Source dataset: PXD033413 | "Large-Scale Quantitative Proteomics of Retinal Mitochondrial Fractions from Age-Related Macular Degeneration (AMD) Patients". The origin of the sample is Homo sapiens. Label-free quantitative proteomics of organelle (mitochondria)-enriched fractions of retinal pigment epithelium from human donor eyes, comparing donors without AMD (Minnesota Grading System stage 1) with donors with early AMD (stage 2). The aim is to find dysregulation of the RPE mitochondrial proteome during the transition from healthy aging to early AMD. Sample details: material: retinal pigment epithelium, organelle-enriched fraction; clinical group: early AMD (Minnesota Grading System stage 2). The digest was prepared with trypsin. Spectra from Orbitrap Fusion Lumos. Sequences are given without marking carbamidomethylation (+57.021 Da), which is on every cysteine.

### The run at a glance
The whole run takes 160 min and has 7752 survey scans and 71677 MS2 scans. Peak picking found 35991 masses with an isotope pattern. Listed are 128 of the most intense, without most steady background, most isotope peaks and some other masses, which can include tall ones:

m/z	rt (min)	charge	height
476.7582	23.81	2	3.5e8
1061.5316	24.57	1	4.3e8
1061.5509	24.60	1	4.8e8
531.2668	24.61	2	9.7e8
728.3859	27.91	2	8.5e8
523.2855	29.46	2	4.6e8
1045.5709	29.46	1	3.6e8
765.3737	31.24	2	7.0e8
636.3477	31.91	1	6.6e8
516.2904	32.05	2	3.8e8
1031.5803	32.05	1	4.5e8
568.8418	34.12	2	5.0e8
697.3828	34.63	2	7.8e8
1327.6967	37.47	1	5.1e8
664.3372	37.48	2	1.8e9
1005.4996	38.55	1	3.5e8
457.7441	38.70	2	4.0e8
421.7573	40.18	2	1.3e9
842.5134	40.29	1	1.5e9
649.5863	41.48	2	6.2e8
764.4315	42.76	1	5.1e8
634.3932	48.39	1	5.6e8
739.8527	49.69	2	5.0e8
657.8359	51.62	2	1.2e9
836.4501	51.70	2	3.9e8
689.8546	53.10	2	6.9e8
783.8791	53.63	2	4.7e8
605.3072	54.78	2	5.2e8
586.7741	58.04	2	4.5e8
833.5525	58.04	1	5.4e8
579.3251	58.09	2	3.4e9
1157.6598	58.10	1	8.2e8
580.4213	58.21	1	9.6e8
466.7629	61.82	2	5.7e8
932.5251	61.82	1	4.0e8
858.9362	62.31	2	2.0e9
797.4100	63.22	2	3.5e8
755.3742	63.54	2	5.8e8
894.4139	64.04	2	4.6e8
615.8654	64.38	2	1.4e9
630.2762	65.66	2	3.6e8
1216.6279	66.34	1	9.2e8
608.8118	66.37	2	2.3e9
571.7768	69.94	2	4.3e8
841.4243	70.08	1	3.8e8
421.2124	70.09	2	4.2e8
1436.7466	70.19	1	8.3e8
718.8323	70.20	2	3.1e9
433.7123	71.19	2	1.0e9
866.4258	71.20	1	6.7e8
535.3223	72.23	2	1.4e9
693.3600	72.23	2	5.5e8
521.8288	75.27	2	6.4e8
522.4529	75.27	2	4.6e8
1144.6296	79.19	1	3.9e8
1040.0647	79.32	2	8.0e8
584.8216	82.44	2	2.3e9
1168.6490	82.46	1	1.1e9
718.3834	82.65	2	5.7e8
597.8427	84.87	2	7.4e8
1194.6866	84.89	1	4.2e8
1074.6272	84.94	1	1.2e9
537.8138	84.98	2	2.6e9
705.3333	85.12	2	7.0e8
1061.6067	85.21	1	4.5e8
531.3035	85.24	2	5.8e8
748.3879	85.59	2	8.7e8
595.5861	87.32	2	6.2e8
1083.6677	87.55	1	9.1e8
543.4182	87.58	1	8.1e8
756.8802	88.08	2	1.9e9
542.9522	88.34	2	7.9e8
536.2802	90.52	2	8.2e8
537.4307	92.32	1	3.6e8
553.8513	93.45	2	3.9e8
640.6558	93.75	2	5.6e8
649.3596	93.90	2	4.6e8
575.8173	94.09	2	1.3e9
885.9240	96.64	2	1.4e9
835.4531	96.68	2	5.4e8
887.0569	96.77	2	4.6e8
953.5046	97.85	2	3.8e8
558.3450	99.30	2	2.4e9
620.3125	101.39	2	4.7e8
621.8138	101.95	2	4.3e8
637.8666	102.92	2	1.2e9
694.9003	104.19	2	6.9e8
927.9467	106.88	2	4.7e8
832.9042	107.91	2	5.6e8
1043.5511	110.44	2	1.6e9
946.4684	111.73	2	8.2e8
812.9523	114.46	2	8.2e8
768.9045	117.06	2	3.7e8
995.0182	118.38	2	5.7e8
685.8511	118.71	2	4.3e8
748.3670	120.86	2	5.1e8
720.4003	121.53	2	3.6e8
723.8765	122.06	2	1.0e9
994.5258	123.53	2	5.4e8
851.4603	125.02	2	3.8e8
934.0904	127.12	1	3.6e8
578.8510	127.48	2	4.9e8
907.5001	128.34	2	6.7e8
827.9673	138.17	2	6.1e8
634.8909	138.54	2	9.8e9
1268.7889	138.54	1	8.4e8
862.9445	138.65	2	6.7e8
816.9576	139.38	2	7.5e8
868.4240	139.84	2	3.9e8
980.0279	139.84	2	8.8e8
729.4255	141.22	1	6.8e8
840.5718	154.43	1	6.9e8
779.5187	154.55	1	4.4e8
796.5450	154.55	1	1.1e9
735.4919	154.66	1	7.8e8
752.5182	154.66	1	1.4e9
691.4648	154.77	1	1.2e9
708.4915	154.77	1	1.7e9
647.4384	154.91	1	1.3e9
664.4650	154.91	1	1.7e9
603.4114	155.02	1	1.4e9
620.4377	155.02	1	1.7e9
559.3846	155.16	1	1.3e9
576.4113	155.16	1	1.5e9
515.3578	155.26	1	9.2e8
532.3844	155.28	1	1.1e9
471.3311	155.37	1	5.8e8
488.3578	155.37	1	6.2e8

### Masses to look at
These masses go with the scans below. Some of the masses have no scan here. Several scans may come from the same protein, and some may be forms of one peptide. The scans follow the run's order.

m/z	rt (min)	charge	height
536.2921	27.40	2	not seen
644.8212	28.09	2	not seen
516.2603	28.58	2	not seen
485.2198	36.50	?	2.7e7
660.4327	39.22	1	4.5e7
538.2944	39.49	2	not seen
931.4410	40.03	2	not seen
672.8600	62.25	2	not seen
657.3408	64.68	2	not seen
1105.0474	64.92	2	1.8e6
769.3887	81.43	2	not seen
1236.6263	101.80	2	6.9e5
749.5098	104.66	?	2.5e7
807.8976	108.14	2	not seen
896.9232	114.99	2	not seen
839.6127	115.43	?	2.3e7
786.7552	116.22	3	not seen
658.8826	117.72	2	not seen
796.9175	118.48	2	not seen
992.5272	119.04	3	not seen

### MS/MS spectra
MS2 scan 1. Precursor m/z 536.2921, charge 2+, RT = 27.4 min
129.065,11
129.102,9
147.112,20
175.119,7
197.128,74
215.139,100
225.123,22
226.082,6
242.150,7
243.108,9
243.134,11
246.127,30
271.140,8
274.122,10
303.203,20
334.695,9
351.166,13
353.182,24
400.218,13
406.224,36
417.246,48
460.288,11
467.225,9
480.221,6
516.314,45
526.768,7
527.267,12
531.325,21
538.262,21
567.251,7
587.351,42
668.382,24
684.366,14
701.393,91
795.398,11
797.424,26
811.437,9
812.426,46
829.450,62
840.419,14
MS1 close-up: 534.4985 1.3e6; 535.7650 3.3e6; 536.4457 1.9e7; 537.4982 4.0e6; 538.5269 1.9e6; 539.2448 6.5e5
Leading candidate: EIQNAVNGVK
Chance of being right: 99%
Source protein: Clusterin (CLU, P10909)
Peak assignments: y1 +K (147.112), y3 +GV (303.203), y4 +N (417.246), y5 +V (516.314), y6 +A (587.351), y7 +N (701.393), y8 +Q (829.450), b2 +EI (243.134), y1-H2O (129.102), y4-NH3 (400.218), y7-NH3 (684.366), y8-NH3 (812.426), b2-H2O (225.123), b3-H2O (353.182), b4-H2O (467.225), b5-H2O (538.262), a2 (215.139), internal-IQ (242.150), internal-QN (243.108), internal-VNG (271.140)

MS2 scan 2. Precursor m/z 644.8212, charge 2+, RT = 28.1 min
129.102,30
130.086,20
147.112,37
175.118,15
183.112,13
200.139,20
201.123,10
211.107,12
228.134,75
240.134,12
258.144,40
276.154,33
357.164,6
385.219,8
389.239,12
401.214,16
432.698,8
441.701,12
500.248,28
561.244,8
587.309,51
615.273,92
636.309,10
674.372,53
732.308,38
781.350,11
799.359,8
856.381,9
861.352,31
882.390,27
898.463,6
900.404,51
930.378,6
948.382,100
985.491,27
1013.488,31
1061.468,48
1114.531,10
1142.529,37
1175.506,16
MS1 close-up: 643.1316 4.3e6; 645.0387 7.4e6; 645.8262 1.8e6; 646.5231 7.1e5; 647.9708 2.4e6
Leading candidate: DLRDDPSTIEK
Chance of being right: 99%
Source protein: Cell division control protein 42 homolog (CDC42, P60953)
Peak assignments: y1 +K (147.112), y2 +E (276.154), y3 +I (389.239), y6 +PST (674.372), y10^2 (587.309), b3 +DLR (385.219), b4 +D (500.248), b5 +D (615.273), b7 +PS (799.359), b8 +T (900.404), b9 +I (1013.488), b10 +E (1142.529), y1-H2O (129.102), y1-NH3 (130.086), y2-H2O (258.144), b2-H2O (211.107), b7-H2O (781.350), b8-H2O (882.390), b8-H2O^2 (441.701), a2 (201.123), a9 (985.491), a10 (1114.531), parent-NH3^2 (636.309)

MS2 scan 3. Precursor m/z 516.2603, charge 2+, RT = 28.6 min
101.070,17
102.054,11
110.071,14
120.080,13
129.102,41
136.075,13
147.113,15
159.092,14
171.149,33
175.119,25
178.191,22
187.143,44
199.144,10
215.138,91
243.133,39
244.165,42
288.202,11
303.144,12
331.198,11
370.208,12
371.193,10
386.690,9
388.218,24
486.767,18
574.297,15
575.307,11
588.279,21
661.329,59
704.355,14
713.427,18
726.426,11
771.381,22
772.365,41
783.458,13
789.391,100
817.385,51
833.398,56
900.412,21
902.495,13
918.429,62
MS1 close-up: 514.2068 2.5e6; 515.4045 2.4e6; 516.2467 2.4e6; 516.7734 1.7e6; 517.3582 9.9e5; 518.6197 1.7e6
Leading candidate: IEQSWGSPK
Chance of being right: 99%
Source protein: 60 kDa heat shock protein, mitochondrial (HSPD1, P10809)
Peak assignments: y1 +K (147.113), y2 +P (244.165), y3 +S (331.198), y4 +G (388.218), y5 +W (574.297), y6 +S (661.329), y7 +Q (789.391), y8 +E (918.429), b2 +IE (243.133), b3 +Q (371.193), y1-H2O (129.102), y4-H2O (370.208), y7-H2O (771.381), y7-NH3 (772.365), y8-H2O (900.412), a2 (215.138), Q immonium (101.070), E immonium (102.054), W immonium (159.092)

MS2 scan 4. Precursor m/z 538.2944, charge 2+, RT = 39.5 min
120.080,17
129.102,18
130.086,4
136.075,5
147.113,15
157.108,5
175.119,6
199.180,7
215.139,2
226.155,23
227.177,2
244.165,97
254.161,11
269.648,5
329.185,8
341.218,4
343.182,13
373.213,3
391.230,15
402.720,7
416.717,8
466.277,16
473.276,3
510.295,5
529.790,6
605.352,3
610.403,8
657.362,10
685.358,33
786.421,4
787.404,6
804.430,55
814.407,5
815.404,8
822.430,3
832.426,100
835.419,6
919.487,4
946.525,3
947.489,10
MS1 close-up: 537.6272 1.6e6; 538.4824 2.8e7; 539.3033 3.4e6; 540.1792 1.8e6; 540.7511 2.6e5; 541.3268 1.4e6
Leading candidate: RPHFFFPK
Chance of being right: 99%
Source protein: Clusterin (CLU, P10909)
Peak assignments: y1 +K (147.113), y2 +P (244.165), y3 +F (391.230), y6 +HFF (822.430), y7 +P (919.487), b2 +RP (254.161), b4^2 +HF (269.648), b5 +F (685.358), b5^2 (343.182), b6 +F (832.426), b6^2 (416.717), y1-H2O (129.102), y1-NH3 (130.086), y2-H2O (226.155), b3-H2O (373.213), b6-NH3 (815.404), a5 (657.362), a6 (804.430), F immonium (120.080)

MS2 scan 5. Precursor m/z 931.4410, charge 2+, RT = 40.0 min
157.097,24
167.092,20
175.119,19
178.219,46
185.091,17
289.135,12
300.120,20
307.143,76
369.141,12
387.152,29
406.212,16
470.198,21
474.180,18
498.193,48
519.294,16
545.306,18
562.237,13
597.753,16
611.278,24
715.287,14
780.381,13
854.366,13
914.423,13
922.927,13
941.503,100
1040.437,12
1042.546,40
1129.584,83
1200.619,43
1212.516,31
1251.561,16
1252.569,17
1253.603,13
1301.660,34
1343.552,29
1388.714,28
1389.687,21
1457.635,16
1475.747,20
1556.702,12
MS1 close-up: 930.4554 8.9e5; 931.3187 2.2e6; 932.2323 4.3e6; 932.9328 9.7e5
Leading candidate: SPSDSSTASTPVAEQIER
Chance of being right: 99%
Source protein: Drebrin (DBN1, Q16643)
Peak assignments: y1 +R (175.119), y4 +QIE (545.306), y8 (941.503), y9 +T (1042.546), y10 +S (1129.584), y11 +A (1200.619), y12 +T (1301.660), y13 +S (1388.714), y14 +S (1475.747), b2 +SP (185.091), b4 +SD (387.152), b5 +S (474.180), b4-H2O (369.141), b8-H2O (715.287), a2 (157.097), parent-NH3^2 (922.927), internal-PSD (300.120)

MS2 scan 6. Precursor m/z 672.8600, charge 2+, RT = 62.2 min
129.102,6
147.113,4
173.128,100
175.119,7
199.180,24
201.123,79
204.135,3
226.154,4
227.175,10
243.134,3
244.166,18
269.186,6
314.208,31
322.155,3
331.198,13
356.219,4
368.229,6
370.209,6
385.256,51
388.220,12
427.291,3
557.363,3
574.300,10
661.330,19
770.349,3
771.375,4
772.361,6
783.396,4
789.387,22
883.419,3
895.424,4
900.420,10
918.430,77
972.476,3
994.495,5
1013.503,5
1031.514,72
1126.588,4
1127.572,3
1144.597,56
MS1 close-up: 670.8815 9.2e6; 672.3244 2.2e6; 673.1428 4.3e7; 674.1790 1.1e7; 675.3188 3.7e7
Relative to scan 3, the neutral mass is about 313.20 Da heavier. Shared peaks include scan 3's y1, y2, y3, y4, y5, y6, y7 and y8.
Leading candidate: TVIIEQSWGSPK
Chance of being right: 99%
Source protein: 60 kDa heat shock protein, mitochondrial (HSPD1, P10809)
Peak assignments: y1 +K (147.113), y2 +P (244.166), y3 +S (331.198), y4 +G (388.220), y5 +W (574.300), y6 +S (661.330), y7 +Q (789.387), y8 +E (918.430), y9 +I (1031.514), y10 +I (1144.597), b2 +TV (201.123), b3 +I (314.208), b4 +I (427.291), y1-H2O (129.102), y2-H2O (226.154), y4-H2O (370.209), y7-H2O (771.375), y7-NH3 (772.361), y8-H2O (900.420), y9-H2O (1013.503), y10-H2O (1126.588), y10-NH3 (1127.572), a2 (173.128), internal-II-CO (199.180), internal-II (227.175), internal-IE (243.134), internal-IIE (356.219)

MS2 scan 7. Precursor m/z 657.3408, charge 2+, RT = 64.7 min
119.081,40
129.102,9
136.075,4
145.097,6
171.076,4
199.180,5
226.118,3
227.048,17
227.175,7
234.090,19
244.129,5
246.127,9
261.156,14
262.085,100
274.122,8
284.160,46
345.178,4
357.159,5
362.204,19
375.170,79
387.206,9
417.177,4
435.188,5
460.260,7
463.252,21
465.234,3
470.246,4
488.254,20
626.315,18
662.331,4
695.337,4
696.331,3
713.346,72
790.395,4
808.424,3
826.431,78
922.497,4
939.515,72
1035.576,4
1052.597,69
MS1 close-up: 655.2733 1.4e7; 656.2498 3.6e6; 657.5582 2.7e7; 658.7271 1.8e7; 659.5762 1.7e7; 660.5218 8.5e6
Leading candidate: TCLLISYTTNK
Chance of being right: 99%
Source protein: Cell division control protein 42 homolog (CDC42, P60953)
Peak assignments: y2 +NK (261.156), y3 +T (362.204), y4 +T (463.252), y5 +Y (626.315), y6 +S (713.346), y7 +I (826.431), y8 +L (939.515), y9 +L (1052.597), b2 +TC (262.085), b3 +L (375.170), b4 +L (488.254), y1-H2O (129.102), y2-NH3 (244.129), y3-NH3 (345.178), y6-H2O (695.337), y7-H2O (808.424), y8-NH3 (922.497), y9-NH3 (1035.576), b3-H2O (357.159), b4-H2O (470.246), a2 (234.090), a4 (460.260), internal-LL-CO (199.180), internal-LL (227.175), internal-CL-CO (246.127), internal-CL (274.122), internal-CLL (387.206), internal-ISYT (465.234), Y immonium (136.075)

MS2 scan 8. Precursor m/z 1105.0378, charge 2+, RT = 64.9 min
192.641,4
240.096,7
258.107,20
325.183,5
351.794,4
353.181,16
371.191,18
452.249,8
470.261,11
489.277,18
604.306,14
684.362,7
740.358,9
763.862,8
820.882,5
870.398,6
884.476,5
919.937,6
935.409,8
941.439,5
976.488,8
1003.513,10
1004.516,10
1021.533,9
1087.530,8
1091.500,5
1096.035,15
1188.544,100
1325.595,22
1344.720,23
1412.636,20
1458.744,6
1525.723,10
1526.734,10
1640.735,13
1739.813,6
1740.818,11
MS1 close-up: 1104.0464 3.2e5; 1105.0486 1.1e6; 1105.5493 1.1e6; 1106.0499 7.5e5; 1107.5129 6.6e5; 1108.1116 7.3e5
Leading candidate: EQIVVDLSHPGVSEDDQVSR
Chance of being right: 99%
Source protein: UDP-glucose 6-dehydrogenase (UGDH, O60701)
Peak assignments: y4 (489.277), y5 +D (604.306), y8 +SED (935.409), y10 +GV (1091.500), y11 +P (1188.544), y12 +H (1325.595), y13 +S (1412.636), y14 +L (1525.723), y15 +D (1640.735), y15^2 (820.882), y16 +V (1739.813), y16^2 (870.398), y17^2 +V (919.937), y18^2 +I (976.488), b2 +EQ (258.107), b3 +I (371.191), b4 +V (470.261), b6 +VD (684.362), b8 +LS (884.476), b9 +H (1021.533), b2-H2O (240.096), b3-H2O (353.181), b4-H2O (452.249), b9-H2O (1003.513), b9-NH3 (1004.516), parent-H2O^2 (1096.035), y14+i (1526.734), y16+i (1740.818)

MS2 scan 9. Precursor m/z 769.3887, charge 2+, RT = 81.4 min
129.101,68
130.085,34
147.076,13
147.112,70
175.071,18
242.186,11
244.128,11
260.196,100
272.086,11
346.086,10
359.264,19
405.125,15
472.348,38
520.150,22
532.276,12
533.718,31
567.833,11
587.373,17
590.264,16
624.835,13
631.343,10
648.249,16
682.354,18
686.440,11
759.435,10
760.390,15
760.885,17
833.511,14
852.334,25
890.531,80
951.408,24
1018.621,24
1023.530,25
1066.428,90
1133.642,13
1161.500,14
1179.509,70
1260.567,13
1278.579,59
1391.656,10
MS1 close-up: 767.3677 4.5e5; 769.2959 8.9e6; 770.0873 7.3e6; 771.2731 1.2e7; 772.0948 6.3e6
Leading candidate: SSDDDKGFVDLVIK
Chance of being right: 99%
Source protein: NADH-cytochrome b5 reductase 3 (CYB5R3, P00387)
Peak assignments: y1 +K (147.112), y2 +I (260.196), y3 +V (359.264), y4 +L (472.348), y5 +D (587.373), y6 +V (686.440), y7 +F (833.511), y8 +G (890.531), y9 +K (1018.621), y10 +D (1133.642), y12^2 +DD (682.354), b2 +SS (175.071), b4 +DD (405.125), b5 +D (520.150), b6 +K (648.249), b8 +GF (852.334), b9 +V (951.408), b10 +D (1066.428), b10^2 (533.718), b11 +L (1179.509), b11^2 (590.264), b12 +V (1278.579), b13 +I (1391.656), y1-H2O (129.101), y1-NH3 (130.085), y2-H2O (242.186), b3-H2O (272.086), b11-H2O (1161.500), b12-H2O (1260.567), a2 (147.076), parent-H2O^2 (760.390), internal-DK (244.128), internal-DDD (346.086), parent-H2O^2+i (760.885)

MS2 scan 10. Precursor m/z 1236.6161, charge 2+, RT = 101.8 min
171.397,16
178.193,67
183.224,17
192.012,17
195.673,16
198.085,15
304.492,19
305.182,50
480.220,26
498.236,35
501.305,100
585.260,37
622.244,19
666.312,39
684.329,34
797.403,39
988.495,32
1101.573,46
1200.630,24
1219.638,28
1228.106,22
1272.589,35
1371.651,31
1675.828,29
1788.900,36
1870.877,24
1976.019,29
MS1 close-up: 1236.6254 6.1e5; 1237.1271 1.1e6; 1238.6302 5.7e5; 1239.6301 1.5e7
Leading candidate: SSVSHSVLSEMQVIEQETPVSAK
Chance of being right: 90%
Source protein: ADP-ribosylation factor GTPase-activating protein 2 (ARFGAP2, Q8N6H7)
Peak assignments: y3 +SAK (305.182), y5 +PV (501.305), y9 (988.495), y10 +I (1101.573), y11 +V (1200.630), y15 (1675.828), y16 +L (1788.900), b5 (498.236), b6 +S (585.260), b7 +V (684.329), b8 +L (797.403), b12 (1272.589), b13 +V (1371.651), b17 (1870.877), b5-H2O (480.220), b7-H2O (666.312), parent-NH3^2 (1228.106)

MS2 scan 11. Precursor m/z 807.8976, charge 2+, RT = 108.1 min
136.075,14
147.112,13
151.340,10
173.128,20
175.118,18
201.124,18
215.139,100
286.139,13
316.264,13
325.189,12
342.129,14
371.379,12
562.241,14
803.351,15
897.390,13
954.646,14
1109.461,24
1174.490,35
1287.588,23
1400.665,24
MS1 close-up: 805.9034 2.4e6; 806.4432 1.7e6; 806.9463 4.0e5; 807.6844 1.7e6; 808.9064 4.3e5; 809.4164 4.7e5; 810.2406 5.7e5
Leading candidate: NFAADHFNQEILPV
Chance of being right: 90%
Source protein: Aspartate--tRNA ligase, mitochondrial (DARS2, Q6PI48)
Peak assignments: y2 +PV (215.139), b7 (803.351), b10 +NQE (1174.490), b11 +I (1287.588), b12 +L (1400.665)

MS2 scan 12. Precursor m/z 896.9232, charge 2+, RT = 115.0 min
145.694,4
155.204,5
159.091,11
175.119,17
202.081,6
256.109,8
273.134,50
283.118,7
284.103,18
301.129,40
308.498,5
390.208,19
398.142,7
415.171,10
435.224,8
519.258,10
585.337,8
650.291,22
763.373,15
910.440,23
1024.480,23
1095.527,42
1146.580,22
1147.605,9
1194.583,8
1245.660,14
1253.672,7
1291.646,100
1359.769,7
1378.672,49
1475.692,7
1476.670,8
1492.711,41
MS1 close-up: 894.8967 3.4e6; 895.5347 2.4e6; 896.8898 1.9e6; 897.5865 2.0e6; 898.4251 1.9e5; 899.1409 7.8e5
Leading candidate: NWNSPVANFIMESQR
Chance of being right: 99%
Source protein: Aspartate--tRNA ligase, mitochondrial (DARS2, Q6PI48)
Peak assignments: y1 +R (175.119), y3 +SQ (390.208), y4 +E (519.258), y5 +M (650.291), y6 +I (763.373), y7 +F (910.440), y8 +N (1024.480), y9 +A (1095.527), y10 +V (1194.583), y11 +P (1291.646), y12 +S (1378.672), y13 +N (1492.711), b2 +NW (301.129), b3 +N (415.171), y13-NH3 (1475.692), b2-H2O (283.118), b2-NH3 (284.103), b3-NH3 (398.142), a2 (273.134), internal-NS (202.081), W immonium (159.091)

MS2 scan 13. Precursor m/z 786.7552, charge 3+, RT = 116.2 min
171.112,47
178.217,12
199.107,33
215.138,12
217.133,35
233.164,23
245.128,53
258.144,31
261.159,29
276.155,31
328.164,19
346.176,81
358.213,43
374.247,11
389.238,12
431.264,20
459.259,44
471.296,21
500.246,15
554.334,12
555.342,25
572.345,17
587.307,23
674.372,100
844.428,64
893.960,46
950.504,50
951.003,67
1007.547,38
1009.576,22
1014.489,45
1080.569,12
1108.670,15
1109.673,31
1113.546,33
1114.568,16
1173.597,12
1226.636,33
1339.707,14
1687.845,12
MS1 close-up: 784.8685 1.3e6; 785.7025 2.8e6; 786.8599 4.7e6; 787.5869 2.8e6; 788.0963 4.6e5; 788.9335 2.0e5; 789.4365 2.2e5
Against scan 2, the neutral mass is about 1069.62 Da heavier. Shared peaks include scan 2's y2, y3, y6 and y10^2.
Leading candidate: TPFLLVGTQIDLRDDPSTIEK
Chance of being right: 90%
Source protein: Cell division control protein 42 homolog (CDC42, P60953)
Peak assignments: y2 +EK (276.155), y3 +I (389.238), y6 +PST (674.372), y10 (1173.597), y10^2 (587.307), y15 (1687.845), y15^2 (844.428), y16^2 +V (893.960), y17^2 +L (950.504), y19^2 +FL (1080.569), b2 +TP (199.107), b3 +F (346.176), b4 +L (459.259), b5 +L (572.345), y2-H2O (258.144), b3-H2O (328.164), b5-H2O (554.334), a2 (171.112), a4 (431.264), internal-TI (215.138), internal-PF-CO (217.133), internal-FL-CO (233.164), internal-PF (245.128), internal-FL (261.159), internal-PFL (358.213), internal-PFLL (471.296), internal-DLRD (500.246), y17^2+i (951.003)

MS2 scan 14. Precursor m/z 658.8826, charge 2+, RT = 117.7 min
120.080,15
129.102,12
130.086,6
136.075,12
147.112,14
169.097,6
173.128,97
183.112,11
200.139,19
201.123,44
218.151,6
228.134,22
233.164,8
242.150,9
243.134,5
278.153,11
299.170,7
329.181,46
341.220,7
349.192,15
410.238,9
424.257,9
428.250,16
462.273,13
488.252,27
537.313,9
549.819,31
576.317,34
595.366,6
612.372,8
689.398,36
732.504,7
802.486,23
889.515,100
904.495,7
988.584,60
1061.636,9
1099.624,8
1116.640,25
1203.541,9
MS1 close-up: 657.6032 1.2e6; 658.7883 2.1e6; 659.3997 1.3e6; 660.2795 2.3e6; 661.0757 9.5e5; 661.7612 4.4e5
Leading candidate: SLQVSLINLAMK
Chance of being right: 99%
Source protein: Vacuolar protein sorting-associated protein 35 (VPS35, Q96QK1)
Peak assignments: y1 +K (147.112), y2 +M (278.153), y3 +A (349.192), y4 +L (462.273), y5 +N (576.317), y6 +I (689.398), y7 +L (802.486), y8 +S (889.515), y9 +V (988.584), y10 +Q (1116.640), b2 +SL (201.123), b3 +Q (329.181), b4 +V (428.250), y1-H2O (129.102), y1-NH3 (130.086), y10-NH3 (1099.624), y10-H2O^2 (549.819), b2-H2O (183.112), b4-H2O (410.238), a2 (173.128), internal-QV-CO (200.139), internal-QV (228.134), internal-LQ (242.150), internal-NLA (299.170), internal-LQV (341.220)

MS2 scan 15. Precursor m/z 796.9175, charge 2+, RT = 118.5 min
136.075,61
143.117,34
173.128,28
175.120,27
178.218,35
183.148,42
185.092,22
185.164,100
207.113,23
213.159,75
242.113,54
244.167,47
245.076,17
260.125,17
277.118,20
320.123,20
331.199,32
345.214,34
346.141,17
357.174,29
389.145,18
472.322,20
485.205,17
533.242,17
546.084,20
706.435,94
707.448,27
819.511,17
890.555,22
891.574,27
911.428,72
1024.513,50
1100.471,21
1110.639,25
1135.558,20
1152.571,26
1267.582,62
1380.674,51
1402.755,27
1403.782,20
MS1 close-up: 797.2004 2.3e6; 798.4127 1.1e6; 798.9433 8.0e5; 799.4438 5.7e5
Leading candidate: LVIDQIDNGFFSPK
Chance of being right: 99%
Source protein: Glycogen phosphorylase, liver form (PYGL, P06737)
Peak assignments: y2 +PK (244.167), y3 +S (331.199), y8 (911.428), y9 +I (1024.513), y10 +Q (1152.571), y12 +ID (1380.674), b2 +LV (213.159), a2 (185.164)

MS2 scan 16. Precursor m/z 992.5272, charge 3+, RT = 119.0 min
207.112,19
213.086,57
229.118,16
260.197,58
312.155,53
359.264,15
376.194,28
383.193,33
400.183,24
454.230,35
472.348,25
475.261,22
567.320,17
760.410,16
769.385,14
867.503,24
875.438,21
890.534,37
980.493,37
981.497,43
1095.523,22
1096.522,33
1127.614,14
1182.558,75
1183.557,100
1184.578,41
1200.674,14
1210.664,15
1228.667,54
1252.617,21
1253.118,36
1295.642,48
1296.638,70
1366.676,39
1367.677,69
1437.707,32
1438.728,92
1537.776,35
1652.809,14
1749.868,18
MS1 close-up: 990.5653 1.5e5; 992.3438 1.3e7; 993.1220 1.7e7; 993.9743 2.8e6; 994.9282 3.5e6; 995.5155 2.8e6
Against scan 9, this peptide measures about 1437.80 Da heavier. Recurring here: scan 9's y2, y3, y4 and y8. Shifted by that mass, divided by the ion's charge: scan 9's b10^2 to 1252.617 (b23^2 here).
Leading candidate: IDGNLVVRPYTPISSDDDKGFVDLVIK
Chance of being right: 90%
Source protein: NADH-cytochrome b5 reductase 3 (CYB5R3, P00387)
Peak assignments: y2 +IK (260.197), y3 +V (359.264), y4 +L (472.348), y8 (890.534), y14 (1537.776), y14^2 (769.385), b2 +ID (229.118), b4 +GN (400.183), b8 (867.503), b10 +PY (1127.614), b11 +T (1228.667), b23^2 (1252.617), b11-H2O (1210.664), a11 (1200.674), b23^2+i (1253.118)
Further peaks fit a co-eluting peptide: AYPDVAALSDGYWVVSNR, 2+, precursor 991.98. Ions: y3 (376.194), y4 (475.261), y6 (760.410), y8 (980.493), y9 (1095.523), y10 (1182.558), y11 (1295.642), y12 (1366.676), y13 (1437.707)

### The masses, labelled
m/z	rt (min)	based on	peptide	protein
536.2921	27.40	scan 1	EIQNAVNGVK	CLU
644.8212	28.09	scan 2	DLRDDPSTIEK	CDC42
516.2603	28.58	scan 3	IEQSWGSPK	HSPD1
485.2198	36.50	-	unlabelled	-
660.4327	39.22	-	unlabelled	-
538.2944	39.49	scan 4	RPHFFFPK	CLU
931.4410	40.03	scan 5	SPSDSSTASTPVAEQIER	DBN1
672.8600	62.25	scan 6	TVIIEQSWGSPK	HSPD1
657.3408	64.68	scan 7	TCLLISYTTNK	CDC42
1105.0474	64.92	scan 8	EQIVVDLSHPGVSEDDQVSR	UGDH
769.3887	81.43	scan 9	SSDDDKGFVDLVIK	CYB5R3
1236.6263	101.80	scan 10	SSVSHSVLSEMQVIEQETPVSAK	ARFGAP2
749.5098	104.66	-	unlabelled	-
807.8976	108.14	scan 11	NFAADHFNQEILPV	DARS2
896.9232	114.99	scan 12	NWNSPVANFIMESQR	DARS2
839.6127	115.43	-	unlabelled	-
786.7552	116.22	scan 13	TPFLLVGTQIDLRDDPSTIEK	CDC42
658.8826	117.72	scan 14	SLQVSLINLAMK	VPS35
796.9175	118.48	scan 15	LVIDQIDNGFFSPK	PYGL
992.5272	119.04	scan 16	IDGNLVVRPYTPISSDDDKGFVDLVIK	CYB5R3

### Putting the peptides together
- Scans 1 and 4: 2 peptides of Clusterin (CLU, P10909). These scans cover residues 45-54 and 215-222 of its 449 residues.
- Scans 2, 7 and 13: 3 peptides of Cell division control protein 42 homolog (CDC42, P60953). These scans cover residues 17-27 and 108-128 of its 191 residues.
- Scans 3 and 6: 2 peptides of 60 kDa heat shock protein, mitochondrial (HSPD1, P10809). These scans cover residues 61-72 of its 573 residues.
- Scans 9 and 16: 2 peptides of NADH-cytochrome b5 reductase 3 (CYB5R3, P00387). These scans cover residues 85-111 of its 301 residues.
- Scans 11 and 12: 2 peptides of Aspartate--tRNA ligase, mitochondrial (DARS2, Q6PI48). These scans cover residues 389-402 and 409-423 of its 645 residues.